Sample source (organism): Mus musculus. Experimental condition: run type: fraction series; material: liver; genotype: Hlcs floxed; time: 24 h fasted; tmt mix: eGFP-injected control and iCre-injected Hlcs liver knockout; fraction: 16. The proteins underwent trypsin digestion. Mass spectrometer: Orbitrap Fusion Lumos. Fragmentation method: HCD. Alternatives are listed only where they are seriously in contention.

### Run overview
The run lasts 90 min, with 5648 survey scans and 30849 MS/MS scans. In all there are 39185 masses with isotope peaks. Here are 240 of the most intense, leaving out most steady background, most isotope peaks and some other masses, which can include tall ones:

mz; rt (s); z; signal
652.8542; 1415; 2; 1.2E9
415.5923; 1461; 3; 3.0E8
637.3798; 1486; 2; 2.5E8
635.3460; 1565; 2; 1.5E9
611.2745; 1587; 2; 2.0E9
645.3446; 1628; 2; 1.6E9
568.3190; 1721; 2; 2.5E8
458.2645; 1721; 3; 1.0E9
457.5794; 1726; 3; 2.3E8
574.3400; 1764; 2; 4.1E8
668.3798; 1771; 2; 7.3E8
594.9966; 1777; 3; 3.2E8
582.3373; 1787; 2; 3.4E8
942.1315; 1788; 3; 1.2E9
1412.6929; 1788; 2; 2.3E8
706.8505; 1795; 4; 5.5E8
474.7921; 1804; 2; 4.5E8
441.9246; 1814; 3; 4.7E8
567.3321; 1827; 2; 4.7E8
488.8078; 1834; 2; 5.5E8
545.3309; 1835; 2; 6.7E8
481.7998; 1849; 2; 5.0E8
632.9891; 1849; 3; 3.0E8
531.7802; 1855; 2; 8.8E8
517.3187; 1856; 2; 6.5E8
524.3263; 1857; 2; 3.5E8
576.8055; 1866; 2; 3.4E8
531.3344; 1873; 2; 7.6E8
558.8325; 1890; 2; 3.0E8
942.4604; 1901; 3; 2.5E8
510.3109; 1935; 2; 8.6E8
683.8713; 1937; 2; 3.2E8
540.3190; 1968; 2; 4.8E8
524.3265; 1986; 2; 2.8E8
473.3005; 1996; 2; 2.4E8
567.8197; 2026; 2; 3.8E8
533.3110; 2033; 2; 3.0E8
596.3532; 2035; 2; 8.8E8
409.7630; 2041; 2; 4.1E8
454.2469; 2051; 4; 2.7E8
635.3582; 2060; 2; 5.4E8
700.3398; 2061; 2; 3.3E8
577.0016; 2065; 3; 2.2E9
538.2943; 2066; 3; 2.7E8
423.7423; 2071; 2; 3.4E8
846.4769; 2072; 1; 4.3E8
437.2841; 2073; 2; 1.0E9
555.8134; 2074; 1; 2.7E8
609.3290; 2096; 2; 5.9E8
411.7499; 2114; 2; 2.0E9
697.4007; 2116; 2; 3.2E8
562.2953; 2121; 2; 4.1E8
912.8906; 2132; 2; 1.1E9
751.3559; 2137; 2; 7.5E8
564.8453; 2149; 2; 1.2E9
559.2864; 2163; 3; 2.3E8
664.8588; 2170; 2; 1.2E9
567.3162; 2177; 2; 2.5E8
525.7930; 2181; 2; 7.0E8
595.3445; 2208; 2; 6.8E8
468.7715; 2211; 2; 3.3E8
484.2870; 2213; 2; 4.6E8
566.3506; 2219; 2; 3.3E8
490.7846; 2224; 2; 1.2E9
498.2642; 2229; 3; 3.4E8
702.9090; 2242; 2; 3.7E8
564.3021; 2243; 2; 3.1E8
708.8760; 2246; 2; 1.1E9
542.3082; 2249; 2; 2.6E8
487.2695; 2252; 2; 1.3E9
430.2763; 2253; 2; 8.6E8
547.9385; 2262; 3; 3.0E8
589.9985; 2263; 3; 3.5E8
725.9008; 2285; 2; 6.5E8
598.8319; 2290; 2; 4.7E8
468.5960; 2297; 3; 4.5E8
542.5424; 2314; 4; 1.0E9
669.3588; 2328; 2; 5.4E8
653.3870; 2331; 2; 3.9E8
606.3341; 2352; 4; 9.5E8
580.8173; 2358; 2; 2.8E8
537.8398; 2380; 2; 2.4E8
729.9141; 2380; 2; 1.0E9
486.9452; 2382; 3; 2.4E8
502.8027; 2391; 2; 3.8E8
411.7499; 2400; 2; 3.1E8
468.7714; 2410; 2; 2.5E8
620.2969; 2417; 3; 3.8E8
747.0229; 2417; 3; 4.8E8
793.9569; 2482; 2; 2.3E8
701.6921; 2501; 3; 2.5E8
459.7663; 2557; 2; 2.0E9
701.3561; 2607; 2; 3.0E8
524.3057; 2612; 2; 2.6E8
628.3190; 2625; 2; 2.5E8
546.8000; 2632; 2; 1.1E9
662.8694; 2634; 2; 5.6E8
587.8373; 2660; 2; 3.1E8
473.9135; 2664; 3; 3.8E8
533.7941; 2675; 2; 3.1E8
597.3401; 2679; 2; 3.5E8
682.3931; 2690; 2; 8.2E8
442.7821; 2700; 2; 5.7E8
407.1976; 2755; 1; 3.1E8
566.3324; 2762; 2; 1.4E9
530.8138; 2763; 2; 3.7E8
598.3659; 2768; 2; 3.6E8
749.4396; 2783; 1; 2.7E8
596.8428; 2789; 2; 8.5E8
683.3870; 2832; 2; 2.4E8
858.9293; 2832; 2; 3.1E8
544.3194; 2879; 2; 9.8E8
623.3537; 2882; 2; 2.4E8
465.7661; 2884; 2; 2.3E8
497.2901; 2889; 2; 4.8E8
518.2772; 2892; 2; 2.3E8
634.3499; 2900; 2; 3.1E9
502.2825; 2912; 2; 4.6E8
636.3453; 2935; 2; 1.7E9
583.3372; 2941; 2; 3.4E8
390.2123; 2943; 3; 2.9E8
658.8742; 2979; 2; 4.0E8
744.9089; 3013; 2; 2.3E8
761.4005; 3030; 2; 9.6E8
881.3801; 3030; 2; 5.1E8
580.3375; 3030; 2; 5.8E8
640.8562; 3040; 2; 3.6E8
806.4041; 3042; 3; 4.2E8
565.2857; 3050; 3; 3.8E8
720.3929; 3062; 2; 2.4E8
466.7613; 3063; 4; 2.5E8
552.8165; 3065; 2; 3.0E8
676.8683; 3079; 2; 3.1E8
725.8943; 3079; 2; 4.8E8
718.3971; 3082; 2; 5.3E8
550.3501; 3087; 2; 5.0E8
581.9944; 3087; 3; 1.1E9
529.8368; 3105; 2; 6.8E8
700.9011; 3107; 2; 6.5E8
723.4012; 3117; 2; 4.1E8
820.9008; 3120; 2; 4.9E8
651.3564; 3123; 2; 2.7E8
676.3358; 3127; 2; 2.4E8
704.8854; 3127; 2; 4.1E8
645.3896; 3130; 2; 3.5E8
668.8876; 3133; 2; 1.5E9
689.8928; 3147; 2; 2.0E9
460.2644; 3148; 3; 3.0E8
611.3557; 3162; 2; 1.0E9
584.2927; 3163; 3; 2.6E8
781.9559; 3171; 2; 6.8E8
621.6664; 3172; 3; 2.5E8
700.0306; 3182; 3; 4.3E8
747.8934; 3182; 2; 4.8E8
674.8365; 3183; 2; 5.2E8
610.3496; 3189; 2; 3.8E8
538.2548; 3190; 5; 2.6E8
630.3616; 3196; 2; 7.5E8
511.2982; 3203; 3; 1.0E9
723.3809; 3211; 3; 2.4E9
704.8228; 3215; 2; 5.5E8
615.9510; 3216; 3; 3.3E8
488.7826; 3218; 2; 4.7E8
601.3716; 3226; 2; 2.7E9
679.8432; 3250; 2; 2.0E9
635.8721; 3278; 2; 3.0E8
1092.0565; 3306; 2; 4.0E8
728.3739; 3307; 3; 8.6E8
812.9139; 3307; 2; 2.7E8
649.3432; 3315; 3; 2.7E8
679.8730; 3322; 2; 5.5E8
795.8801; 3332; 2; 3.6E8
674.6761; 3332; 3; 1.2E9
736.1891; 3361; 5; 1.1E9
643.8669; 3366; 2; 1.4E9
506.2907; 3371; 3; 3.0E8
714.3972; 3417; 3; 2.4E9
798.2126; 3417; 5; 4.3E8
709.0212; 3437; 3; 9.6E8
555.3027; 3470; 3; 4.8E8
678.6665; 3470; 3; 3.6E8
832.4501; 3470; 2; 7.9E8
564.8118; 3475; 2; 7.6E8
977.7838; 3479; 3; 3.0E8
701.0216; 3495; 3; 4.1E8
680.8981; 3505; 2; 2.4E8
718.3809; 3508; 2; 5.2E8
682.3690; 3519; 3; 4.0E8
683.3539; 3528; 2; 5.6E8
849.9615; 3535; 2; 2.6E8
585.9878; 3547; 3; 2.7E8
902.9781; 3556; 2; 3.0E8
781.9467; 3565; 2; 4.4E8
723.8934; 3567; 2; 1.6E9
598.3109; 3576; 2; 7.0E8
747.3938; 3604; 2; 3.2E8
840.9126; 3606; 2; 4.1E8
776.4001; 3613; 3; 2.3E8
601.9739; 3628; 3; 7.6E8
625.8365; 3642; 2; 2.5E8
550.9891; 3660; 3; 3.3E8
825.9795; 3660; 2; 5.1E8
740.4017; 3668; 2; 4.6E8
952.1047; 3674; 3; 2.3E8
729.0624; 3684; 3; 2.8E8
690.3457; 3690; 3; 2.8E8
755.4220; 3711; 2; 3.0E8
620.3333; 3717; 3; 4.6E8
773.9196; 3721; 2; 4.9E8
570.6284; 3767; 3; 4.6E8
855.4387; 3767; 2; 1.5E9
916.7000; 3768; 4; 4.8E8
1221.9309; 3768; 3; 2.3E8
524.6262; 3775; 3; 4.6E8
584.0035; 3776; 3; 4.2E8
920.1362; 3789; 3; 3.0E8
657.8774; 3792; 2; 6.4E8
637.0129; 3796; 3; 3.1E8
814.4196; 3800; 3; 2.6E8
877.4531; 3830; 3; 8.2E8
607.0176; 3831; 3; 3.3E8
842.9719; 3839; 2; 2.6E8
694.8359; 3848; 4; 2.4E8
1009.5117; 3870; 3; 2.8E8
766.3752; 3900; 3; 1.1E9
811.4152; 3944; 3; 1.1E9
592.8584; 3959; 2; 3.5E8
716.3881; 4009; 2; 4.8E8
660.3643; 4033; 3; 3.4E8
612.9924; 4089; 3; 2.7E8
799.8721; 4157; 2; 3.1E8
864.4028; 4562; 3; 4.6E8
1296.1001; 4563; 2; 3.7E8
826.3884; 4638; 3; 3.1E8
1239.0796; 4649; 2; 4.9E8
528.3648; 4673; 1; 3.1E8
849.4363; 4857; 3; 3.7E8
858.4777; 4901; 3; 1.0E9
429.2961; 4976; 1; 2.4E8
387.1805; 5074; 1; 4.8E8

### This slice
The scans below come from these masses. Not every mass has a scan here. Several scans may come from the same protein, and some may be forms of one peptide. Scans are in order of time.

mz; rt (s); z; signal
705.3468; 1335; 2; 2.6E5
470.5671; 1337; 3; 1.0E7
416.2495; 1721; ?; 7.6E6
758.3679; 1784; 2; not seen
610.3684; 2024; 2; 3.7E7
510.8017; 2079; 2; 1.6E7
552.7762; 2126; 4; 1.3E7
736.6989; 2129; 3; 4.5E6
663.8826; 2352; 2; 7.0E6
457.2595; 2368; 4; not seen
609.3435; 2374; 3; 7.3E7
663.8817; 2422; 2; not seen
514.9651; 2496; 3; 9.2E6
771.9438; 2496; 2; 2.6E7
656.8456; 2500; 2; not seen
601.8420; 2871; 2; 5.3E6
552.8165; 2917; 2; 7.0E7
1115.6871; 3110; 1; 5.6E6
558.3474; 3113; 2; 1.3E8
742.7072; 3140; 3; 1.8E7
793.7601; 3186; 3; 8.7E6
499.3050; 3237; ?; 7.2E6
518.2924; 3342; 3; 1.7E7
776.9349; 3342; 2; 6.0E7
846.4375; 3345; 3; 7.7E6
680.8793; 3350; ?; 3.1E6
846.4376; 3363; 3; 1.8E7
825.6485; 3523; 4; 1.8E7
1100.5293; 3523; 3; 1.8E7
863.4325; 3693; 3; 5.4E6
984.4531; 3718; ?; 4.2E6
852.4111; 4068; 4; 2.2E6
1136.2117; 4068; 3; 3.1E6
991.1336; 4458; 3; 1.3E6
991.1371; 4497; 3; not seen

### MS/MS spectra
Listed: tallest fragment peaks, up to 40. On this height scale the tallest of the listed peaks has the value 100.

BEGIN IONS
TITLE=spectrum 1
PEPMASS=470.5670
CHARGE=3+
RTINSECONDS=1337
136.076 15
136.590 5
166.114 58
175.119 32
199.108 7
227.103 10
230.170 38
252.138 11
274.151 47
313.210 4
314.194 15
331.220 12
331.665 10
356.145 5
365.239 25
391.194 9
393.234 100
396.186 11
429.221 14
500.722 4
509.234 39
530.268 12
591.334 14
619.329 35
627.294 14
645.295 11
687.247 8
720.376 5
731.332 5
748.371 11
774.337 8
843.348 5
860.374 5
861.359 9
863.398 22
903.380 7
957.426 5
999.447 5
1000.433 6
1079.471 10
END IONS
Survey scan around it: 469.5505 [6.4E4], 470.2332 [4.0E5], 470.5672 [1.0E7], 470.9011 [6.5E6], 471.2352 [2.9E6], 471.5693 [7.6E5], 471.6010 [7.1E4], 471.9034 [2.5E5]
Assignments: 393.234 b1, 166.114 y2(2+), 274.151 y4(2+), 509.234 y8(2+), 230.170 whole tag, 619.329 b3, 175.119 y1, 365.239 a1, 863.398 b5, 314.194 y2-NH3, 136.076 immonium Y, 429.221 y3-NH3, 591.334 a3, 331.220 y2, 530.268 y4-NH3, 396.186 y6(2+), 645.295 y5-NH3, 748.371 b4, 227.103 PE internal, 1079.471 b7, 331.665 y5(2+), 774.337 y6-NH3, 687.247 PEEDTD internal, 199.108 PE-CO internal, 903.380 y7-NH3, 1000.433 y8-NH3, 356.145 PEE internal, 720.376 a4, 999.447 y8-H2O, 500.722 y8-NH3(2+), 313.210 y2-H2O
First choice: (+229.16)-YPEEDTDRR (prob. 99%)
Protein: Ketohexokinase (Khk, P97328)

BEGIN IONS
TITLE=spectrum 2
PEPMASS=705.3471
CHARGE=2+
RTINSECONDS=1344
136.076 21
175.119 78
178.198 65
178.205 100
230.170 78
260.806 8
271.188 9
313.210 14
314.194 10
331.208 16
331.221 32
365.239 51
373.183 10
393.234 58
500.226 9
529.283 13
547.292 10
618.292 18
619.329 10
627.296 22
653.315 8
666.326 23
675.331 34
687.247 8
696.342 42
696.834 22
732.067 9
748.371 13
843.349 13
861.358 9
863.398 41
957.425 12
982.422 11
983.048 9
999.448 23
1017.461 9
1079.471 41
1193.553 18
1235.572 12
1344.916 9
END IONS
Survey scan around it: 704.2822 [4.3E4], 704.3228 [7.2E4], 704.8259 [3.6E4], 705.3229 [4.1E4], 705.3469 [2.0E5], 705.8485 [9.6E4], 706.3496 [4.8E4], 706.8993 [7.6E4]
Same neutral mass as scan 1, at another charge and at about the same time. The peaks in common include scan 1's b1, b3, b4, b5, b7, y1 and y2.
Assignments: 175.119 y1, 230.170 whole tag, 393.234 b1, 365.239 a1, 696.342 precursor-H2O(2+), 1079.471 b7, 863.398 b5, 331.221 y2, 999.448 y8-H2O, 696.834 precursor-NH3(2+), 136.076 immonium Y, 618.292 b8(2+), 313.210 y2-H2O, 748.371 b4, 529.283 y4-H2O, 1235.572 b8, 314.194 y2-NH3, 373.183 TDR internal, 547.292 y4, 619.329 b3, 500.226 y8-H2O(2+), 1017.461 y8, 687.247 PEEDTD internal
First choice: (+229.16)-YPEEDTDRR (prob. 98%)
Protein: Ketohexokinase (Khk, P97328)

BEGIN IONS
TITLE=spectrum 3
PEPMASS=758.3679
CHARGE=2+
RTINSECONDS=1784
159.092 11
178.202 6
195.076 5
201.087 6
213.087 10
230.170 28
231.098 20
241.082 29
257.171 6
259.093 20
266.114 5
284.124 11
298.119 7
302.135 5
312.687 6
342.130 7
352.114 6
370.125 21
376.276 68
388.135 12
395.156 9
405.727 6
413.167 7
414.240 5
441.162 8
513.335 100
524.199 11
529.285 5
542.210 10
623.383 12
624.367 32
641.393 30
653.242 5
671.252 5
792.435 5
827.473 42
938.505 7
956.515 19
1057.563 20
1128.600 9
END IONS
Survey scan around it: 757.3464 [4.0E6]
Assignments: 513.335 y2, 376.276 y1, 827.473 y4, 624.367 y3-NH3, 641.393 y3, 241.082 b2-H2O, 230.170 whole tag, 370.125 b3-H2O, 1057.563 y6, 259.093 b2, 231.098 a2, 956.515 y5, 623.383 y3-H2O, 388.135 b3, 284.124 EAT-H2O internal, 159.092 immonium W, 542.210 b5-H2O, 1128.600 y7, 441.162 b4-H2O, 938.505 y5-H2O, 201.087 EA internal, 671.252 b6-H2O, 529.285 y6(2+), 302.135 EAT internal
First choice: EEEATEWQHK(+229.16) (prob. 99%)
Protein: Radixin (Rdx, P26043)

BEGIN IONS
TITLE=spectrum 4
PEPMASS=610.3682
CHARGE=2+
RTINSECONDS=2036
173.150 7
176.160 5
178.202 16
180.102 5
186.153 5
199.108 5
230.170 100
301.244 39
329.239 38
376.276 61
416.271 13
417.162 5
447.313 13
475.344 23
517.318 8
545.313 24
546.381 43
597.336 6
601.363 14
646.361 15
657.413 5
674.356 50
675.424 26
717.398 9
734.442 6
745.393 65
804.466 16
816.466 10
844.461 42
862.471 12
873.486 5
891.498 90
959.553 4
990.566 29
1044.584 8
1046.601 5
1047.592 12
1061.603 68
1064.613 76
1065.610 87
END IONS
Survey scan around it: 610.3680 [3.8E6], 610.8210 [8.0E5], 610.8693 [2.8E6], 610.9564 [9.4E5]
Assignments: 230.170 whole tag, 891.498 y6, 745.393 b5, 376.276 y1, 674.356 b4, 546.381 y3, 844.461 b6, 301.244 a1, 329.239 b1, 675.424 y4, 545.313 b3, 475.344 y2, 804.466 y5, 646.361 a4, 601.363 precursor-H2O(2+), 416.271 b2, 816.466 a6, 717.398 a5, 517.318 a3, 417.162 SEEA internal, 657.413 y4-H2O, 873.486 y6-H2O
First choice: (+229.16)-VSEEAVK(+229.16) (prob. 99%)
Protein: Protein phosphatase 1B (Ppm1b, P36993)

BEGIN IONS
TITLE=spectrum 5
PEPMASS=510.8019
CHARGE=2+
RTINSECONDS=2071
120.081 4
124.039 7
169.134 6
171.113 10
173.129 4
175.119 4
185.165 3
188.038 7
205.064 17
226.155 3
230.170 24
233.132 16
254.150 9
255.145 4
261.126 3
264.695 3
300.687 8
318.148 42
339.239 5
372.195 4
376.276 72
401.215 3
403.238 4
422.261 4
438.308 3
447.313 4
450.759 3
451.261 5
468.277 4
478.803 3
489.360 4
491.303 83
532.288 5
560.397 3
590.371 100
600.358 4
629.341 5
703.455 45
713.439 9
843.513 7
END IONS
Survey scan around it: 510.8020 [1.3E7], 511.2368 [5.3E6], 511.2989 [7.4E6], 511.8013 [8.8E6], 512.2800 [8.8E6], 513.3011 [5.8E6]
Assignments: 590.371 y3, 491.303 y2, 376.276 y1, 703.455 y4, 318.148 b3, 230.170 whole tag, 205.064 GM(+15.99) internal, 233.132 M(+15.99)I-CO internal, 171.113 b2, 254.150 b3-CH4SO, 843.513 y6-CH4SO, 261.126 M(+15.99)I internal, 478.803 precursor-CH4SO(2+)
First choice: LGM(+15.99)IVDK(+229.16) (prob. 98%)
Protein: a variant or close relative of Calumenin (Calu, O35887)

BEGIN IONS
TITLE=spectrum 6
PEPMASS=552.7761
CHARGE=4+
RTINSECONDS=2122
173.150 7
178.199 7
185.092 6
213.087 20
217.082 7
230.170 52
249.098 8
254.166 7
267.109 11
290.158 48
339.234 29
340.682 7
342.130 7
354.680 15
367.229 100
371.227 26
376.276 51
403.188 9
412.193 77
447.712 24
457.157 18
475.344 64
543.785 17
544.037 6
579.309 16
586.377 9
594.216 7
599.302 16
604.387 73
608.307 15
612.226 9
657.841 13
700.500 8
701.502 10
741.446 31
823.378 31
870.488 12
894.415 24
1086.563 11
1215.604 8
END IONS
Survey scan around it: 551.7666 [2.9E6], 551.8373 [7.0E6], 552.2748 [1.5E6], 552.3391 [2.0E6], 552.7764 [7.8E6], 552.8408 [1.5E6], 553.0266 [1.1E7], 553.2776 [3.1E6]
Assignments: 367.229 b1, 412.193 b5(2+), 604.387 y3, 475.344 y2, 230.170 whole tag, 376.276 y1, 290.158 b3(2+), 741.446 y4, 823.378 b5, 339.234 a1, 371.227 y4(2+), 447.712 b6(2+), 894.415 b6, 213.087 PD internal, 457.157 PDED internal, 543.785 y7(2+), 579.309 b3, 599.302 y8-H2O(2+), 608.307 y8(2+), 354.680 b4(2+), 657.841 y9(2+), 870.488 y5, 267.109 EH internal, 1086.563 y7, 586.377 y3-H2O, 403.188 b5-H2O(2+), 1215.604 y8, 249.098 EH-H2O internal, 217.082 ES internal, 342.130 PDE internal, 185.092 PD-CO internal
First choice: (+229.16)-HPDEDAVESEEHEVK(+229.16) (prob. 99%)
Protein: Serine/threonine-protein phosphatase 4 regulatory subunit 2 (Ppp4r2, Q0VGB7)

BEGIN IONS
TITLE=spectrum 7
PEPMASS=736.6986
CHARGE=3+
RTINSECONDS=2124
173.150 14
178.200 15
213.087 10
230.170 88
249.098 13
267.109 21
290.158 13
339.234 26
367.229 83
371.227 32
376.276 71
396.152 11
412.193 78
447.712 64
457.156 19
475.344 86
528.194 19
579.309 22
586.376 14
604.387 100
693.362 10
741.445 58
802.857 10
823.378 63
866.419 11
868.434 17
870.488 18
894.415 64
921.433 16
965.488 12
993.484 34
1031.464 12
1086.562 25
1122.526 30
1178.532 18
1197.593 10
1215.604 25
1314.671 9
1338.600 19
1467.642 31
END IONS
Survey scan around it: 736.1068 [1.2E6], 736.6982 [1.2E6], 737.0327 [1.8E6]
Same neutral mass as scan 6, in a different charge state and at about the same time. Shared peaks include that scan's y1, y2, y3, y4, y4(2+), y5, y7 and y8.
Assignments: 604.387 y3, 230.170 whole tag, 475.344 y2, 367.229 b1, 412.193 b5(2+), 376.276 y1, 447.712 b6(2+), 894.415 b6, 823.378 b5, 741.445 y4, 993.484 b7, 371.227 y4(2+), 1467.642 b11, 1122.526 b8, 339.234 a1, 1215.604 y8, 1086.562 y7, 579.309 b3, 267.109 EH internal, 457.156 PDED internal, 528.194 PDEDA internal, 1338.600 b10, 870.488 y5, 921.433 y14(2+), 586.376 y3-H2O, 290.158 b3(2+), 249.098 EH-H2O internal, 965.488 a7, 396.152 EEH internal, 866.419 a6, 802.857 b12(2+), 213.087 PD internal, 693.362 y10(2+), 1197.593 y8-H2O, 1314.671 y9
First choice: (+229.16)-HPDEDAVESEEHEVK(+229.16) (prob. 99%)
Protein: Serine/threonine-protein phosphatase 4 regulatory subunit 2 (Ppp4r2, Q0VGB7)

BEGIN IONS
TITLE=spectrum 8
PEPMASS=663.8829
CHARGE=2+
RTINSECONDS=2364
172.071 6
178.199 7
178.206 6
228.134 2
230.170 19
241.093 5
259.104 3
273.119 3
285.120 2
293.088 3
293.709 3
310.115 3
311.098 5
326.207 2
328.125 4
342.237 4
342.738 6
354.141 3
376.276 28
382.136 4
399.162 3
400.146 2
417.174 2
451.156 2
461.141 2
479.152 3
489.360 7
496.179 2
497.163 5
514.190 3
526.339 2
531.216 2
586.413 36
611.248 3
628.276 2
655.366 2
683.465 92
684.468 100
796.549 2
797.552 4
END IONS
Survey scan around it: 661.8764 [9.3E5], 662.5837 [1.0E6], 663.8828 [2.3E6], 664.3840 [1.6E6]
Assignments: 683.465 y4, 586.413 y3, 376.276 y1, 230.170 whole tag, 489.360 y2, 172.071 b2, 241.093 b3-H2O, 328.125 b4-H2O, 399.162 b5-H2O, 273.119 SAN internal, 259.104 b3, 514.190 b6-NH3, 228.134 NI internal, 796.549 y5, 531.216 b6, 400.146 b5-NH3, 417.174 b5, 655.366 precursor-NH3(2+)
First choice: NGSSANIPPLK(+229.16) (prob. 99%)
Protein: Clustered mitochondria protein homolog (Cluh, Q5SW19)

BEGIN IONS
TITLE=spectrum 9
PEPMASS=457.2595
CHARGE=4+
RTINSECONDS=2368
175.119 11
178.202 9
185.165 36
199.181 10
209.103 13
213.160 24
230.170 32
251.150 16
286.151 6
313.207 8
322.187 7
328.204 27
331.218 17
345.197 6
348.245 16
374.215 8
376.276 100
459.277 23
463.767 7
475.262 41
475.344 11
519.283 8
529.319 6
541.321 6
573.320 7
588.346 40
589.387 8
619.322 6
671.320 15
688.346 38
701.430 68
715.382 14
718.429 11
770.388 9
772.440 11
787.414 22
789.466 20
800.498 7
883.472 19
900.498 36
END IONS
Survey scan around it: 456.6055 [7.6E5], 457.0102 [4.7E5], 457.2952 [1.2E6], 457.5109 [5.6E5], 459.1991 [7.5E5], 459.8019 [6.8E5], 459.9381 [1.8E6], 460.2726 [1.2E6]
Assignments: 376.276 y1, 688.346 b4, 185.165 VL-CO internal, 900.498 b6, 230.170 whole tag, 213.160 VL internal, 459.277 b2, 787.414 b5, 789.466 y5, 883.472 b6-NH3, 331.218 b1, 251.150 LH internal, 671.320 b4-NH3, 209.103 HA internal, 718.429 y4, 475.344 y2, 772.440 y5-NH3, 770.388 b5-NH3, 589.387 y3, 519.283 b7(2+), 322.187 LHA internal, 463.767 y6(2+), 573.320 b3, 619.322 b9(2+)
First choice: (+229.16)-TQNDVLHAENVK(+229.16) (prob. 99%)
Protein: Radixin (Rdx, P26043)

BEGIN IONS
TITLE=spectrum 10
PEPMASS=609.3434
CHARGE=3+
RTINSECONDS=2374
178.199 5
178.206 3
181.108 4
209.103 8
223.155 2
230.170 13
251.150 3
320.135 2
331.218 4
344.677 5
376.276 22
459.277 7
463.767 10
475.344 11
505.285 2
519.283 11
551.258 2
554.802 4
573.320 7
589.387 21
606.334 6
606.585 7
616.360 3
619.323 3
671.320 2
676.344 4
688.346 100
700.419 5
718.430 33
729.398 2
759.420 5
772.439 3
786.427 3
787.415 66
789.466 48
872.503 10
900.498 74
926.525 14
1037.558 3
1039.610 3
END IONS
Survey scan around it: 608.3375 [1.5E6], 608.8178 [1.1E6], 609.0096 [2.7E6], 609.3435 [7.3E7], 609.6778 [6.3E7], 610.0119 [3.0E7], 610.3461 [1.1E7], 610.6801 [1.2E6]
The same neutral mass as scan 9, in a different charge state and at about the same time. The peaks in common include scan 9's b7(2+), b9(2+), y1, y2, y3, y4, y5 and y6(2+).
Assignments: 688.346 b4, 900.498 b6, 787.415 b5, 789.466 y5, 718.430 y4, 376.276 y1, 589.387 y3, 926.525 y6, 230.170 whole tag, 475.344 y2, 519.283 b7(2+), 872.503 a6, 463.767 y6(2+), 209.103 HA internal, 459.277 b2, 573.320 b3, 700.419 y4-H2O, 759.420 a5, 331.218 b1, 554.802 b8(2+), 676.344 b10(2+), 181.108 HA-CO internal, 1039.610 y7, 619.323 b9(2+), 251.150 LH internal, 772.439 y5-NH3, 1037.558 b7, 223.155 LH-CO internal, 671.320 b4-NH3
First choice: (+229.16)-TQNDVLHAENVK(+229.16) (prob. 99%)
Protein: Radixin (Rdx, P26043)

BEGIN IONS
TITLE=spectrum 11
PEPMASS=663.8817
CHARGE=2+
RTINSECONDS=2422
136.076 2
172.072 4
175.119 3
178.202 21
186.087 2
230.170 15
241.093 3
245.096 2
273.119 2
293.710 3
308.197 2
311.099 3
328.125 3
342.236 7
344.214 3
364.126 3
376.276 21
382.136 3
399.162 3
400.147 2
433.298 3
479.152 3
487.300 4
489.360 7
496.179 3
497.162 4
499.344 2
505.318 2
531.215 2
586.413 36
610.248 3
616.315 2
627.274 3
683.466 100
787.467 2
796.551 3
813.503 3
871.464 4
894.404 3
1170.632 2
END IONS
The same precursor as scan 8. The peaks in common include that scan's b2, b6, y1, y2, y3, y4 and y5.
Assignments: 683.466 y4, 586.413 y3, 376.276 y1, 230.170 whole tag, 489.360 y2, 172.072 b2, 796.551 y5, 241.093 b3-H2O, 627.274 b7-NH3, 328.125 b4-H2O, 399.162 b5-H2O, 400.147 b5-NH3, 186.087 AN internal, 531.215 b6, 273.119 SAN internal, 308.197 IPP internal
First choice: NGSSANIPPLK(+229.16) (prob. 99%)
Protein: Clustered mitochondria protein homolog (Cluh, Q5SW19)

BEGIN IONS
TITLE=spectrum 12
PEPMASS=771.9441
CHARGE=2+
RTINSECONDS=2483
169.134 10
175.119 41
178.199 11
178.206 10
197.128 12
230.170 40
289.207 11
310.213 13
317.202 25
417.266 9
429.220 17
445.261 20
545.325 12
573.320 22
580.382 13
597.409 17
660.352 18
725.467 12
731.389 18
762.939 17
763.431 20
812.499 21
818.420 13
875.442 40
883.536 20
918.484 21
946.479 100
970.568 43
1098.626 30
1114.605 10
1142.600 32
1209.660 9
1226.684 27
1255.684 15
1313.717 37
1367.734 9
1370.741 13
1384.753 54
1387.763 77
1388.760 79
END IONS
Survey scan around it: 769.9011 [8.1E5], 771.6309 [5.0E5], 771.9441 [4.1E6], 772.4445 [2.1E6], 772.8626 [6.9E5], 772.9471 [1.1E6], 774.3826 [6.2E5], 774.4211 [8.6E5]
Assignments: 946.479 b8, 970.568 y10, 175.119 y1, 875.442 b7, 230.170 whole tag, 1142.600 b10, 1098.626 y11, 1226.684 y12, 317.202 b1, 573.320 b3, 812.499 y8, 918.484 a8, 445.261 b2, 763.431 precursor-NH3(2+), 883.536 y9, 731.389 b5, 660.352 b4, 597.409 y5, 762.939 precursor-H2O(2+), 1255.684 b11, 818.420 b6, 580.382 y5-NH3, 310.213 PVL internal, 725.467 y7, 197.128 PV internal, 545.325 a3, 289.207 a1, 169.134 PV-CO internal, 1114.605 a10, 417.266 a2, 1209.660 y12-NH3
First choice: (+229.16)-SQQSASGAPVLLR (prob. 99%)
Protein: Persulfide dioxygenase ETHE1, mitochondrial (Ethe1, Q9DCM0)

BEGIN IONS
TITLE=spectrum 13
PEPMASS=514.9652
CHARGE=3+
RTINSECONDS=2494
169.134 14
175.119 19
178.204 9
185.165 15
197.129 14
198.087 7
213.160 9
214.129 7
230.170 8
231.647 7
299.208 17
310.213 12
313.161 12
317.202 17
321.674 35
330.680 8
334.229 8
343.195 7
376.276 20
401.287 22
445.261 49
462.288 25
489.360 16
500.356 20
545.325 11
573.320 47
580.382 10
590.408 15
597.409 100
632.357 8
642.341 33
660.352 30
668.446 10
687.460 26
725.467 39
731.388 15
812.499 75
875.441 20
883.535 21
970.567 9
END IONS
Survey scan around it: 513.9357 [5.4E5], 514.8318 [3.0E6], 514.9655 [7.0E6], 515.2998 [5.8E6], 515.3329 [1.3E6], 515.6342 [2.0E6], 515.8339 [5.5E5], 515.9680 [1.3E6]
Same neutral mass as scan 12, at another charge and at about the same time. Recurring here: scan 12's b5, b7, y1, y5, y7, y8, y9 and y10.
Assignments: 597.409 y5, 812.499 y8, 445.261 b2, 573.320 b3, 725.467 y7, 642.341 b4-H2O, 660.352 b4, 401.287 y3, 883.535 y9, 875.441 b7, 500.356 y4, 175.119 y1, 299.208 y5(2+), 317.202 b1, 185.165 VL-CO internal, 731.388 b5, 197.129 PV internal, 169.134 PV-CO internal, 310.213 PVL internal, 545.325 a3, 580.382 y5-NH3, 668.446 y6, 213.160 VL internal, 970.567 y10, 632.357 a4, 230.170 whole tag
First choice: (+229.16)-SQQSASGAPVLLR (prob. 99%)
Protein: Persulfide dioxygenase ETHE1, mitochondrial (Ethe1, Q9DCM0)

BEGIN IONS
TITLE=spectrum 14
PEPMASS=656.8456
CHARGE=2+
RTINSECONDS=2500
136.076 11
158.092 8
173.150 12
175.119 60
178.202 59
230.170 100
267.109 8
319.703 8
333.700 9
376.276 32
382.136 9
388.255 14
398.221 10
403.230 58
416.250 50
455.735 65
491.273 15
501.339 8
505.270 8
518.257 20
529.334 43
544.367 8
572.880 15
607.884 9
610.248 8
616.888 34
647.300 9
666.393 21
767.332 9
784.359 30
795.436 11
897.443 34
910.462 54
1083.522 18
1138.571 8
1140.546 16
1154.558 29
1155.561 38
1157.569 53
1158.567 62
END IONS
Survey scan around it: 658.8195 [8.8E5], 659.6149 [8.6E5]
Assignments: 230.170 whole tag, 455.735 b5(2+), 175.119 y1, 403.230 y3, 910.462 b5, 416.250 b1, 529.334 b2, 897.443 y7, 784.359 y6, 666.393 b3, 518.257 y4, 388.255 a1, 795.436 b4, 398.221 b4(2+), 382.136 HED internal, 647.300 y5, 767.332 y6-NH3, 505.270 b6(2+), 158.092 y1-NH3, 501.339 a2, 267.109 HE internal, 1138.571 b7
First choice: (+229.16)-WIHEDVER (prob. 99%)
Protein: Calumenin (Calu, O35887)

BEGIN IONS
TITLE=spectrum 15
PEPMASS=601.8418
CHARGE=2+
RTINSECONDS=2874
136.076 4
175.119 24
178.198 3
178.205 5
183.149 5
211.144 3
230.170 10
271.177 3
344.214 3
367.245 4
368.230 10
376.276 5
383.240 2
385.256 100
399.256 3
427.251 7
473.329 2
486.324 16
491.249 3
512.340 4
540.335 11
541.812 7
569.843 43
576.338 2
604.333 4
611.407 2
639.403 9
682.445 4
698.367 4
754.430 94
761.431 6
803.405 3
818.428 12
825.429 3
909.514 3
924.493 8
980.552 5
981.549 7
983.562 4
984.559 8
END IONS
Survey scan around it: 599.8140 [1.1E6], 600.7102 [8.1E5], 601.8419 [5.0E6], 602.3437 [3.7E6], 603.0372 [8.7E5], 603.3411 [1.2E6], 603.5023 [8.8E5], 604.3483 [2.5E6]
Assignments: 385.256 y3, 754.430 b6-CH4SO, 569.843 precursor-CH4SO(2+), 175.119 y1, 818.428 b6, 540.335 b4-CH4SO, 230.170 whole tag, 368.230 y3-NH3, 639.403 b5-CH4SO, 427.251 b3-CH4SO, 367.245 y3-H2O, 604.333 b4, 344.214 b2, 491.249 b3, 271.177 y2-NH3, 576.338 a4
First choice: (+229.16)-GGM(+15.99)IVDPLR (prob. 99%)
Protein: Proteasome inhibitor PI31 subunit (Psmf1, Q8BHL8)

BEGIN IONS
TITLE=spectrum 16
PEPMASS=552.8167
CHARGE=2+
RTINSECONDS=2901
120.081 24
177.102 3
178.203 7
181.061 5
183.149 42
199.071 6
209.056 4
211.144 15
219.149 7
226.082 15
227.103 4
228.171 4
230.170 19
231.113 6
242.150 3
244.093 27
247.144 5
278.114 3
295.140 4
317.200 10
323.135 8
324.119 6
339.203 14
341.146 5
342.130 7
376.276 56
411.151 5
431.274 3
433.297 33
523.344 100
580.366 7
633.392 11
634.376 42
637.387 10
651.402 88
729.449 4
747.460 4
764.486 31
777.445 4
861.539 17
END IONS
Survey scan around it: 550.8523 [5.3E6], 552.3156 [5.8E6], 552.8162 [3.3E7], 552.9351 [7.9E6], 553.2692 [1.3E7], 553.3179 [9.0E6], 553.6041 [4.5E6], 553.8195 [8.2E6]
Assignments: 523.344 y2, 651.402 y3, 376.276 y1, 634.376 y3-NH3, 183.149 PL-CO internal, 764.486 y4, 244.093 b2, 120.081 immonium F, 230.170 whole tag, 861.539 y5, 211.144 PL internal, 226.082 b2-H2O, 339.203 PLQ internal, 633.392 y3-H2O, 323.135 b3-H2O, 324.119 b3-NH3, 341.146 b3, 747.460 y4-NH3, 431.274 y5(2+), 242.150 LQ internal
First choice: ENPLQFK(+229.16) (prob. 99%)
Protein: Radixin (Rdx, P26043)

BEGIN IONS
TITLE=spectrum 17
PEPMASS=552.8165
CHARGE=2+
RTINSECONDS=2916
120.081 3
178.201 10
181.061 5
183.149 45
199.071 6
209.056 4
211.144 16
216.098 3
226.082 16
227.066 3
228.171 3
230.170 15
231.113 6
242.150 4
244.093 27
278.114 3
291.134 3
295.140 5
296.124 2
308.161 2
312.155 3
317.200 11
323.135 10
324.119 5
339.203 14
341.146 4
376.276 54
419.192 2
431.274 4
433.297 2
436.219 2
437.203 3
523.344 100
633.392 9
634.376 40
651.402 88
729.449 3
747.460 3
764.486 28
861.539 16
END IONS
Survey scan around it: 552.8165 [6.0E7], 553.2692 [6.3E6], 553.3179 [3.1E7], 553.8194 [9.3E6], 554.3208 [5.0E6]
Same precursor as scan 16 and at about the same time. Shared peaks include scan 16's b2, b3, y1, y2, y3, y4, y5 and y5(2+).
Assignments: 523.344 y2, 651.402 y3, 376.276 y1, 183.149 PL-CO internal, 634.376 y3-NH3, 764.486 y4, 244.093 b2, 226.082 b2-H2O, 211.144 PL internal, 861.539 y5, 230.170 whole tag, 339.203 PLQ internal, 323.135 b3-H2O, 633.392 y3-H2O, 324.119 b3-NH3, 242.150 LQ internal, 431.274 y5(2+), 341.146 b3, 747.460 y4-NH3, 216.098 a2, 120.081 immonium F, 227.066 b2-NH3, 437.203 b4-NH3, 436.219 b4-H2O
First choice: ENPLQFK(+229.16) (prob. 99%)
Protein: Radixin (Rdx, P26043)

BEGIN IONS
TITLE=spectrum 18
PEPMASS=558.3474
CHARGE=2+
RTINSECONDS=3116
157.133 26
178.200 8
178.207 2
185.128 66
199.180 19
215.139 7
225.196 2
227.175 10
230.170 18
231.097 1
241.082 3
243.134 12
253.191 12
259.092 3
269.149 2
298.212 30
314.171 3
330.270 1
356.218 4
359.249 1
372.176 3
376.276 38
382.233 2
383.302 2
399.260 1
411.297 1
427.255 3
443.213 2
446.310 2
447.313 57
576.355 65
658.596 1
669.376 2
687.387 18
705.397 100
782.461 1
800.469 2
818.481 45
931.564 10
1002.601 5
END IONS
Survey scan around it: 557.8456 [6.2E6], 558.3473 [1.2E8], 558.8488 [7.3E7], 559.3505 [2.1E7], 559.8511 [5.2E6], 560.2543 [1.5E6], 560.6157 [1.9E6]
Assignments: 705.397 y4, 185.128 b2, 576.355 y3, 447.313 y2, 818.481 y5, 376.276 y1, 298.212 b3, 157.133 a2, 199.180 LL-CO internal, 687.387 y4-H2O, 230.170 whole tag, 243.134 LE internal, 931.564 y6, 227.175 LL internal, 215.139 LE-CO internal, 1002.601 y7, 356.218 LLE internal, 241.082 EE-H2O internal, 427.255 ALLE internal, 372.176 LEE internal, 259.092 EE internal, 383.302 a4, 800.469 y5-H2O, 443.213 LEEA internal, 669.376 b6, 359.249 y1-NH3, 231.097 EE-CO internal, 411.297 b4
First choice: IALLEEAK(+229.16) (prob. 99%)
Protein: Radixin (Rdx, P26043) (or a close relative)

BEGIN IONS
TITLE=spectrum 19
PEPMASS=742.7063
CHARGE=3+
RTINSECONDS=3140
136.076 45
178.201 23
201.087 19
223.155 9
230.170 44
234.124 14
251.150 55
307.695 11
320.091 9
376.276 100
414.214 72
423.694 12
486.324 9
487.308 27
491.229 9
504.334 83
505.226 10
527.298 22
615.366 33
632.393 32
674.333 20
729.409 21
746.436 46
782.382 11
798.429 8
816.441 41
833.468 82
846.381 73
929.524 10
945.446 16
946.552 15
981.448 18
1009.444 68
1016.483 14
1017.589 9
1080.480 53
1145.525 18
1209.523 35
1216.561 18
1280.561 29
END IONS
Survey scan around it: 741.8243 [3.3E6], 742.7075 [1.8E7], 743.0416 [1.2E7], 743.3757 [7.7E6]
Assignments: 376.276 y1, 504.334 y2, 833.468 y5, 846.381 b7, 414.214 b3, 1009.444 b8, 251.150 b2, 1080.480 b9, 746.436 y4, 136.076 immonium Y, 230.170 whole tag, 816.441 y5-NH3, 1209.523 b10, 615.366 y3-NH3, 632.393 y3, 1280.561 b11, 487.308 y2-NH3, 527.298 b4, 729.409 y4-NH3, 674.333 b5, 201.087 AE internal, 1216.561 b11-CH4SO, 981.448 a8, 1145.525 b10-CH4SO, 945.446 b8-CH4SO, 946.552 y6, 1016.483 b9-CH4SO, 423.694 b7(2+), 782.382 b7-CH4SO, 505.226 b8(2+), 929.524 y6-NH3, 320.091 M(+15.99)GD internal, 486.324 y2-H2O, 1017.589 y7, 223.155 a2
First choice: LHYIM(+15.99)GDYAEALSNQQK(+229.16) (prob. 99%)
Protein: Clustered mitochondria protein homolog (Cluh, Q5SW19)

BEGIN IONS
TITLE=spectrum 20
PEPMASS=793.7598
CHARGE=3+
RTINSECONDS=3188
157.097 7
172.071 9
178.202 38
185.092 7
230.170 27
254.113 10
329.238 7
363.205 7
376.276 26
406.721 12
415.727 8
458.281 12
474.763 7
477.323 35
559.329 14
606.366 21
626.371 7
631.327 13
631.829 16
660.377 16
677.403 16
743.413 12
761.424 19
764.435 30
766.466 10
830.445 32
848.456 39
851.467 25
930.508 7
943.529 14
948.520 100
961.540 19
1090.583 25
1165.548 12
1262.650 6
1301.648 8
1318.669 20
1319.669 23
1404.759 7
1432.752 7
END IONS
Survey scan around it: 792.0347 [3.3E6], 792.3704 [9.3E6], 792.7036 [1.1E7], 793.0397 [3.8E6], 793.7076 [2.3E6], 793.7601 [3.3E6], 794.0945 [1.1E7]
Assignments: 948.520 y7, 848.456 b6, 477.323 y2, 830.445 b6-H2O, 764.435 y5, 230.170 whole tag, 376.276 y1, 851.467 y6, 1090.583 b8, 1319.669 b11 13C, 606.366 y3, 1318.669 b11, 961.540 b7, 761.424 b5, 660.377 b4, 677.403 y4, 559.329 b3, 943.529 b7-H2O, 458.281 b2, 743.413 b5-H2O, 172.071 NG internal, 1301.648 b11-NH3, 474.763 y7(2+), 329.238 b1, 157.097 PS-CO internal, 185.092 PS internal, 930.508 y7-H2O
First choice: (+229.16)-VETTTSLENGGLPSSAETK(+229.16) (prob. 99%)
Protein: Clustered mitochondria protein homolog (Cluh, Q5SW19)

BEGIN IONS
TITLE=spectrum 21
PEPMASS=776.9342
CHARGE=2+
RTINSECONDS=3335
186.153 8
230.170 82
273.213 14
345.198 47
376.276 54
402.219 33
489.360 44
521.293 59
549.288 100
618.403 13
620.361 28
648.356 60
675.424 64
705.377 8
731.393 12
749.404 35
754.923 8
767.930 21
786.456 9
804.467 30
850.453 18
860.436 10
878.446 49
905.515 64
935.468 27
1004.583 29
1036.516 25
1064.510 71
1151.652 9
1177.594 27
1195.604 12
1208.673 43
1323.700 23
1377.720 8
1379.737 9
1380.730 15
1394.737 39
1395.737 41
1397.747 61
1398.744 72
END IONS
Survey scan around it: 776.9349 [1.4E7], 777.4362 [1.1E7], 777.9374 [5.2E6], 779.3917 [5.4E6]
Assignments: 549.288 b3, 230.170 whole tag, 1064.510 b8, 675.424 y4, 905.515 y6, 648.356 b4, 521.293 a3, 376.276 y1, 878.446 b6, 345.198 b1, 489.360 y2, 1208.673 y9, 749.404 b5, 402.219 b2, 804.467 y5, 1004.583 y7, 620.361 a4, 935.468 b7, 1177.594 b9, 1036.516 a8, 767.930 precursor-H2O(2+), 850.453 a6, 618.403 y3, 731.393 b5-H2O, 860.436 b6-H2O, 786.456 y5-H2O, 1151.652 y8
First choice: (+229.16)-DGFVTEGELK(+229.16) (prob. 99%)
Protein: a variant or close relative of Calumenin (Calu, O35887)

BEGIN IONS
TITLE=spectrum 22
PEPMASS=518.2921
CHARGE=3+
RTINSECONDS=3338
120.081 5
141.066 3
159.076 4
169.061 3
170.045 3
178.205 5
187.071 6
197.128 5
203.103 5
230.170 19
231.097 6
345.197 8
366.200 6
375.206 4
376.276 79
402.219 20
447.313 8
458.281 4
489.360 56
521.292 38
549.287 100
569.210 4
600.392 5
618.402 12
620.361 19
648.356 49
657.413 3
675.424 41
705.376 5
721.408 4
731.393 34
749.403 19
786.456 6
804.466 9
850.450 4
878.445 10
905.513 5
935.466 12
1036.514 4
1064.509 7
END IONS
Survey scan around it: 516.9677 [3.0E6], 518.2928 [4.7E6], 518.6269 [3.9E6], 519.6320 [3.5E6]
Same neutral mass as scan 21, in a different charge state and at about the same time. Shared peaks include scan 21's b7, b8, y1, y2, y3, y4, y5 and y6.
Assignments: 549.287 b3, 376.276 y1, 489.360 y2, 648.356 b4, 675.424 y4, 521.292 a3, 731.393 b5-H2O, 402.219 b2, 620.361 a4, 230.170 whole tag, 749.403 b5, 935.466 b7, 618.402 y3, 878.445 b6, 804.466 y5, 345.197 b1, 1064.509 b8, 231.097 TE internal, 187.071 EG internal, 786.456 y5-H2O, 203.103 TE-CO internal, 120.081 immonium F, 600.392 y3-H2O, 905.513 y6, 1036.514 a8, 721.408 a5, 850.450 a6, 159.076 EG-CO internal, 657.413 y4-H2O, 169.061 EG-H2O internal
First choice: (+229.16)-DGFVTEGELK(+229.16) (prob. 99%)
Protein: a variant or close relative of Calumenin (Calu, O35887)

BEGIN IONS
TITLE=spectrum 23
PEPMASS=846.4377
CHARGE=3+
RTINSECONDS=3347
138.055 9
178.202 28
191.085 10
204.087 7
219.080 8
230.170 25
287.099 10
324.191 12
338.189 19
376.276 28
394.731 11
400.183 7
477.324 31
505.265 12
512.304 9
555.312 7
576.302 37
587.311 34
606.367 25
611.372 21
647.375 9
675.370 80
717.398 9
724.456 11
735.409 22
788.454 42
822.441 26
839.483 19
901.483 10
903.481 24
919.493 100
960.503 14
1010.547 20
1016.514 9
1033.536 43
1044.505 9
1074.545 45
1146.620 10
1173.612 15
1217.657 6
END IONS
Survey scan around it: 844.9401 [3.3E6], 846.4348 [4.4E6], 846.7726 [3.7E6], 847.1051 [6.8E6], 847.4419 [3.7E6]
Assignments: 919.493 y6, 675.370 b5, 1074.545 b9, 1033.536 y7, 788.454 b6, 576.302 b4, 477.324 y2, 376.276 y1, 822.441 y5, 606.367 y3, 230.170 whole tag, 903.481 b7, 735.409 y4, 611.372 b5-CH4SO, 1010.547 b9-CH4SO, 839.483 b7-CH4SO, 1173.612 b10, 960.503 b8, 505.265 b3, 724.456 b6-CH4SO, 287.099 DGN internal, 1146.620 y8, 901.483 y6-H2O, 191.085 AM(+15.99)-CO internal, 647.375 a5, 717.398 y4-H2O, 1016.514 y7-NH3, 512.304 b4-CH4SO, 219.080 AM(+15.99) internal, 400.183 IDGN internal, 1217.657 y9
First choice: (+229.16)-GAM(+15.99)AVIDGNVM(+15.99)AINPSEETK(+229.16) (prob. 99%)
Protein: Clustered mitochondria protein homolog (Cluh, Q5SW19)

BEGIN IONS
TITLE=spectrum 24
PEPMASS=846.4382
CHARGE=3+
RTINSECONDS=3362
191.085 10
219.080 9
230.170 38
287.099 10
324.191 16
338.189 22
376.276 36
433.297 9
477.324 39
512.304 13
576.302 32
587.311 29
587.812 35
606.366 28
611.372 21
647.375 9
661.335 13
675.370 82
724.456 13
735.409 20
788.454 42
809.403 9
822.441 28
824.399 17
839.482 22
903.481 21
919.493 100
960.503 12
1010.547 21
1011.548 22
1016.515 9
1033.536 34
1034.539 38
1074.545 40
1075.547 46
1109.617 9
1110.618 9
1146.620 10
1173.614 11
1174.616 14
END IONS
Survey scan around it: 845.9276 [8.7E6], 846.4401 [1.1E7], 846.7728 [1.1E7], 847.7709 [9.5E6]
The same precursor as scan 23 and at about the same time. The peaks in common include that scan's y1, y2, y3, y4, y5, y6, y7 and y8.
Assignments: 919.493 y6, 675.370 b5, 1075.547 b9 13C, 788.454 b6, 1074.545 b9, 477.324 y2, 1034.539 y7 13C, 230.170 whole tag, 376.276 y1, 1033.536 y7, 576.302 b4, 822.441 y5, 606.366 y3, 1011.548 b9-CH4SO 13C, 839.482 b7-CH4SO, 903.481 b7, 1010.547 b9-CH4SO, 611.372 b5-CH4SO, 735.409 y4, 1174.616 b10 13C, 724.456 b6-CH4SO, 512.304 b4-CH4SO, 960.503 b8, 1173.614 b10, 191.085 AM(+15.99)-CO internal, 287.099 DGN internal, 1146.620 y8, 1110.618 b10-CH4SO 13C, 647.375 a5, 1016.515 y7-NH3, 219.080 AM(+15.99) internal, 809.403 y13-NH3(2+), 1109.617 b10-CH4SO
First choice: (+229.16)-GAM(+15.99)AVIDGNVM(+15.99)AINPSEETK(+229.16) (prob. 99%)
Protein: Clustered mitochondria protein homolog (Cluh, Q5SW19)

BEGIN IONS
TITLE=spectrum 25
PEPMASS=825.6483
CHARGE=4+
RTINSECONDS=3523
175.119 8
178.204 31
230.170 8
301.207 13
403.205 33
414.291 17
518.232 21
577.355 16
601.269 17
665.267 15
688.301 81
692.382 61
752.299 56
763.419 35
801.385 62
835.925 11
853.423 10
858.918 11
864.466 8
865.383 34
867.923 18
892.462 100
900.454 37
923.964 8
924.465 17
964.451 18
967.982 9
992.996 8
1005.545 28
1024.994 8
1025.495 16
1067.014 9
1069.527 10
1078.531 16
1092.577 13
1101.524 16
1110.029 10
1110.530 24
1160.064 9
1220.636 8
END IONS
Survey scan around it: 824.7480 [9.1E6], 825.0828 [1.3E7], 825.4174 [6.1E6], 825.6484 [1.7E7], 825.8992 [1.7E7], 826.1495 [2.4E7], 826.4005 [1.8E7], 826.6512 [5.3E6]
Assignments: 892.462 b6, 688.301 y6-CH4SO, 801.385 y7-CH4SO, 692.382 b4, 752.299 y6, 900.454 y8-CH4SO, 763.419 b5, 865.383 y7, 403.205 y3, 1005.545 b7, 1110.530 b18-NH3(2+), 518.232 y4, 964.451 y8, 924.465 b14(2+) 13C, 601.269 y5-CH4SO, 414.291 b2, 577.355 b3, 1025.495 b16(2+) 13C, 665.267 y5, 301.207 b1, 1092.577 b8, 1110.029 b18-H2O(2+), 1067.014 b17-NH3(2+), 1160.064 b19-NH3(2+), 1220.636 b9, 230.170 whole tag, 1024.994 b16(2+), 923.964 b14(2+), 175.119 y1, 864.466 a6
First choice: (+229.16)-ALYDAELSQM(+15.99)QTHISDTSVVLSM(+15.99)DNNR (prob. 99%)
Protein: Keratin, type II cytoskeletal 6A (KRT6A, P02538, Homo sapiens) (or a close relative), a common contaminant

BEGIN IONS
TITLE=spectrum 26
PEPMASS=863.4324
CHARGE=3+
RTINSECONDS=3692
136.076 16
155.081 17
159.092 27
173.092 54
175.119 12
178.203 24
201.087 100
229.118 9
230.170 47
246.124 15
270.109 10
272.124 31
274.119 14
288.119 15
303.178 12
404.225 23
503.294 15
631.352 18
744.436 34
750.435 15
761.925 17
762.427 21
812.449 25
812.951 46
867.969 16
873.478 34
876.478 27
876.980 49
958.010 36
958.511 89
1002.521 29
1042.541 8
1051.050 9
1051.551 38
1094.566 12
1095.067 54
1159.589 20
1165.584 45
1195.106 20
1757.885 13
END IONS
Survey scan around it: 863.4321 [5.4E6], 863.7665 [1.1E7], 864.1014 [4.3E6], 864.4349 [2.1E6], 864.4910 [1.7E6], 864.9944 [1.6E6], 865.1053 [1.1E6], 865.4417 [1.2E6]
Assignments: 201.087 b2, 173.092 a2, 876.980 y13(2+) 13C, 230.170 whole tag, 812.951 y12(2+) 13C, 1165.584 y10, 958.010 y14(2+), 744.436 y7, 873.478 y8, 272.124 b3, 1002.521 y9, 876.478 y13(2+), 159.092 immonium W, 812.449 y12(2+), 404.225 y4, 762.427 y11(2+) 13C, 631.352 y6, 761.925 y11(2+), 136.076 immonium Y, 867.969 y13-NH3(2+), 246.124 SW-CO internal, 503.294 y5, 288.119 AES internal, 750.435 YQTK(+229.16) internal, 274.119 SW internal, 175.119 y1, 1094.566 y16(2+), 303.178 y3, 270.109 AES-H2O internal, 1051.050 y15(2+), 1042.541 y15-NH3(2+)
First choice: AEAESWYQTK(+229.16)YEELQVTAGR (prob. 99%)
Protein: Keratin, type II cytoskeletal 6A (KRT6A, P02538, Homo sapiens) (or a close relative), a common contaminant

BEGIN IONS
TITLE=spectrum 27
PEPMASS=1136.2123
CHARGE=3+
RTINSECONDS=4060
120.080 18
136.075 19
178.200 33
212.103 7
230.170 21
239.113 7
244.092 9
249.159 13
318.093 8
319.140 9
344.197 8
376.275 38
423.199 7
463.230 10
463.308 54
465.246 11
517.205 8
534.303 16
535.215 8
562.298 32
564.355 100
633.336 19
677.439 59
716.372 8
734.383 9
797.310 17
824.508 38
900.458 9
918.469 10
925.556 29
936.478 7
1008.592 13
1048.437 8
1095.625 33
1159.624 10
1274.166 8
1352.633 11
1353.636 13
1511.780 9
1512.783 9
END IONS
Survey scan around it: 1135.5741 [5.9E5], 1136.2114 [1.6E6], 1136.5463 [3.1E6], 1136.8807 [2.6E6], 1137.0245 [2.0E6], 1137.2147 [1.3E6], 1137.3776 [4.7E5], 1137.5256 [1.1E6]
Assignments: 564.355 y3, 677.439 y4, 463.308 y2, 824.508 y5, 376.275 y1, 1095.625 y8-CH4SO, 562.298 PPGPNV internal, 925.556 y6, 230.170 whole tag, 120.080 immonium F, 797.310 b7, 1008.592 y7-CH4SO, 465.246 PGPNV internal, 1159.624 y8, 463.230 PPGPN internal, 1512.783 y12-CH4SO 13C, 1511.780 y12-CH4SO, 319.140 b3, 535.215 b5, 318.093 SDD internal, 517.205 b5-H2O, 1048.437 b10, 212.103 PN internal
First choice: FGNSEFDPPGPNVATTTVSDDVSM(+15.99)TFITSK(+229.16) (prob. 90%)
Protein: Eukaryotic translation initiation factor 3 subunit G (Eif3g, Q9Z1D1)

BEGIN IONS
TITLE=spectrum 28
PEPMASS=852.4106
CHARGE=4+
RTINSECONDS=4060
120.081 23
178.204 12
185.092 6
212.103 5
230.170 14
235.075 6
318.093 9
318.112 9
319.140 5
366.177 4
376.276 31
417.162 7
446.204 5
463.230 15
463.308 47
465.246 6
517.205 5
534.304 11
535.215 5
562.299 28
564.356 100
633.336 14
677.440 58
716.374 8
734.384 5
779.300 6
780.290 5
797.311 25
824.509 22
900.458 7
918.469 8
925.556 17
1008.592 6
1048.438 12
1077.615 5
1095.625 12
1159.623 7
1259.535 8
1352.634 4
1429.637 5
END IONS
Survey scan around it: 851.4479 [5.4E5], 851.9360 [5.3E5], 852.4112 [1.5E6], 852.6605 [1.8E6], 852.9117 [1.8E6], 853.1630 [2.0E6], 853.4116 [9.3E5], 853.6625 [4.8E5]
The same neutral mass as scan 27, in a different charge state and at about the same time. Recurring here: that scan's b10, y1, y2, y3, y4, y5, y6 and y8.
Assignments: 564.356 y3, 677.440 y4, 463.308 y2, 376.276 y1, 562.299 PPGPNV internal, 797.311 b7, 120.081 immonium F, 824.509 y5, 925.556 y6, 463.230 PPGPN internal, 230.170 whole tag, 1095.625 y8-CH4SO, 1048.438 b10, 318.093 SDD internal, 1259.535 b12, 1159.623 y8, 417.162 VSDD internal, 465.246 PGPNV internal, 779.300 b7-H2O, 1008.592 y7-CH4SO, 235.075 SM(+15.99) internal, 319.140 b3, 535.215 b5, 780.290 b7-NH3, 212.103 PN internal, 1429.637 b14, 517.205 b5-H2O, 366.177 PGPN internal
First choice: FGNSEFDPPGPNVATTTVSDDVSM(+15.99)TFITSK(+229.16) (prob. 90%)
Protein: Eukaryotic translation initiation factor 3 subunit G (Eif3g, Q9Z1D1)

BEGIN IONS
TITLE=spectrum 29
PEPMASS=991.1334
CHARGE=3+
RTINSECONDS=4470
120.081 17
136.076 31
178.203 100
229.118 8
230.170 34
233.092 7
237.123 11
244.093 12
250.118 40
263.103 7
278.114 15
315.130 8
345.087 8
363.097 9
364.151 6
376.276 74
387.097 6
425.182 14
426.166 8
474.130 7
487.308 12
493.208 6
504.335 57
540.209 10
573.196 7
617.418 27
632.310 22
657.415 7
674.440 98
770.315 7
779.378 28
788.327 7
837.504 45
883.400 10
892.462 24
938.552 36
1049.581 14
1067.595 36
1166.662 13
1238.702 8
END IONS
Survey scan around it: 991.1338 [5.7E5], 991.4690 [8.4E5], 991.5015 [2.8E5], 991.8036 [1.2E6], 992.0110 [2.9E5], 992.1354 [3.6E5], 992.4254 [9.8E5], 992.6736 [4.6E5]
Assignments: 674.440 y4, 376.276 y1, 504.335 y2, 837.504 y5, 250.118 a2, 938.552 y6, 1067.595 y7, 230.170 whole tag, 136.076 immonium Y, 617.418 y3, 120.081 immonium F, 278.114 b2, 1049.581 y7-H2O, 425.182 b3, 1166.662 y8, 244.093 DQ internal, 487.308 y2-NH3, 883.400 b7-H2O, 540.209 b4, 363.097 C(+57.02)DS internal, 345.087 C(+57.02)DS-H2O internal, 315.130 DQA internal, 229.118 VE internal, 426.166 YFD internal, 788.327 b6, 770.315 b6-H2O, 263.103 FD internal, 657.415 y4-NH3, 364.151 DFT internal
First choice: NYFDFTLEC(+57.02)DSVDQAVETYGLQK(+229.16) (prob. 99%)
Protein: Clustered mitochondria protein homolog (Cluh, Q5SW19)

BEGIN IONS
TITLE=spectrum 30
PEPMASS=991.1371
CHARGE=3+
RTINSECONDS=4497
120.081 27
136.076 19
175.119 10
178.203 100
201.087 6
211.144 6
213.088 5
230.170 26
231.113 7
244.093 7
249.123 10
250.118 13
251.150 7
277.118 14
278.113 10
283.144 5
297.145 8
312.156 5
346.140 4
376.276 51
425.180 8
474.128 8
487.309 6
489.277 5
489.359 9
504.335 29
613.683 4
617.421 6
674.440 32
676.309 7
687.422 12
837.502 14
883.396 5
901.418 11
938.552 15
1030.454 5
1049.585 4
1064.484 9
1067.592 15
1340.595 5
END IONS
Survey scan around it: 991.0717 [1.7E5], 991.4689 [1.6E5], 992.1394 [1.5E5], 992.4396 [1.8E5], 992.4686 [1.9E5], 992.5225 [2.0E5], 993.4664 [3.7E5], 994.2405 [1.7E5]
Same precursor as scan 29 and at about the same time. Recurring here: scan 29's b3, y1, y2, y3, y4, y5, y6 and y7.
Assignments: 376.276 y1, 674.440 y4, 504.335 y2, 120.081 immonium F, 230.170 whole tag, 136.076 immonium Y, 938.552 y6, 1067.592 y7, 837.502 y5, 250.118 a2, 901.418 b7, 249.123 FT internal, 278.113 b2, 425.180 b3, 231.113 FT-H2O internal, 244.093 DQ internal, 487.309 y2-NH3, 617.421 y3, 1030.454 b8, 883.396 b7-H2O, 1049.585 y7-H2O
First choice: NYFDFTLEC(+57.02)DSVDQAVETYGLQK(+229.16) (prob. 99%)
Protein: Clustered mitochondria protein homolog (Cluh, Q5SW19)

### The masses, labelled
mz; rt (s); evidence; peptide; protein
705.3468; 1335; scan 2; (+229.16)-YPEEDTDRR; Khk
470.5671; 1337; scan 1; (+229.16)-YPEEDTDRR; Khk
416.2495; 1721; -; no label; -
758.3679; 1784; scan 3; EEEATEWQHK(+229.16); Rdx
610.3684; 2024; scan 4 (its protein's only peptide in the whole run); (+229.16)-VSEEAVK(+229.16); Ppm1b (rests on one peptide)
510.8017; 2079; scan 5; LGM(+15.99)IVDK(+229.16); a variant or close relative of Calu
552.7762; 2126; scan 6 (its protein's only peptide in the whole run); (+229.16)-HPDEDAVESEEHEVK(+229.16); Ppp4r2 (rests on one peptide)
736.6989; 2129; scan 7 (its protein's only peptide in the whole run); (+229.16)-HPDEDAVESEEHEVK(+229.16); Ppp4r2 (rests on one peptide)
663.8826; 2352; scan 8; NGSSANIPPLK(+229.16); Cluh
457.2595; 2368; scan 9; (+229.16)-TQNDVLHAENVK(+229.16); Rdx
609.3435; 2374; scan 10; (+229.16)-TQNDVLHAENVK(+229.16); Rdx
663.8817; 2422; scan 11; NGSSANIPPLK(+229.16); Cluh
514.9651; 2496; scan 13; (+229.16)-SQQSASGAPVLLR; Ethe1
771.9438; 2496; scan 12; (+229.16)-SQQSASGAPVLLR; Ethe1
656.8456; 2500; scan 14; (+229.16)-WIHEDVER; Calu
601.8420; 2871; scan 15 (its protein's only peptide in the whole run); (+229.16)-GGM(+15.99)IVDPLR; Psmf1 (rests on one peptide)
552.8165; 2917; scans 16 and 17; ENPLQFK(+229.16); Rdx
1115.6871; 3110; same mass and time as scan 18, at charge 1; IALLEEAK(+229.16); Rdx (or a close relative)
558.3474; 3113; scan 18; IALLEEAK(+229.16); Rdx (or a close relative)
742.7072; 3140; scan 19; LHYIM(+15.99)GDYAEALSNQQK(+229.16); Cluh
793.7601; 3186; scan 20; (+229.16)-VETTTSLENGGLPSSAETK(+229.16); Cluh
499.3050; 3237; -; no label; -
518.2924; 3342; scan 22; (+229.16)-DGFVTEGELK(+229.16); a variant or close relative of Calu
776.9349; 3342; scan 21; (+229.16)-DGFVTEGELK(+229.16); a variant or close relative of Calu
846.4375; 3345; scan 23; (+229.16)-GAM(+15.99)AVIDGNVM(+15.99)AINPSEETK(+229.16); Cluh
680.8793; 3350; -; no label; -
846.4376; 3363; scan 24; (+229.16)-GAM(+15.99)AVIDGNVM(+15.99)AINPSEETK(+229.16); Cluh
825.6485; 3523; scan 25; (+229.16)-ALYDAELSQM(+15.99)QTHISDTSVVLSM(+15.99)DNNR; KRT6A of Homo sapiens (or a close relative), a contaminant
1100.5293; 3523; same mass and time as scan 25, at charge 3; (+229.16)-ALYDAELSQM(+15.99)QTHISDTSVVLSM(+15.99)DNNR; KRT6A of Homo sapiens (or a close relative), a contaminant
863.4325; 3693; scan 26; AEAESWYQTK(+229.16)YEELQVTAGR; KRT6A of Homo sapiens (or a close relative), a contaminant
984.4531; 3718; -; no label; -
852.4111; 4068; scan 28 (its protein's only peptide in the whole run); FGNSEFDPPGPNVATTTVSDDVSM(+15.99)TFITSK(+229.16); Eif3g (rests on one peptide)
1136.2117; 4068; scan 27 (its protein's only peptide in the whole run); FGNSEFDPPGPNVATTTVSDDVSM(+15.99)TFITSK(+229.16); Eif3g (rests on one peptide)
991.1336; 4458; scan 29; NYFDFTLEC(+57.02)DSVDQAVETYGLQK(+229.16); Cluh
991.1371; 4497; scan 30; NYFDFTLEC(+57.02)DSVDQAVETYGLQK(+229.16); Cluh

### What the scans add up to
- Scans 3, 9, 10, 16, 17 and 18: 4 peptides of Radixin (Rdx, P26043). These scans cover residues 73-79, 428-435, 439-448 and 545-556 of its 583 residues. 1 of the peptides could also come from a close relative.
- Scans 5, 14, 21 and 22: 3 peptides of Calumenin (Calu, O35887) or of its close relatives.
- Scans 8, 11, 19, 20, 23, 24, 29 and 30: 5 peptides of Clustered mitochondria protein homolog (Cluh, Q5SW19). These scans cover residues 396-415, 636-654, 906-928, 1031-1047 and 1216-1226 of its 1315 residues.
- Scans 25 and 26: 2 peptides of Keratin, type II cytoskeletal 6A (KRT6A, P02538, Homo sapiens), a common contaminant. These scans cover residues 300-326 and 350-369 of its 564 residues. 1 of the peptides could also come from a close relative.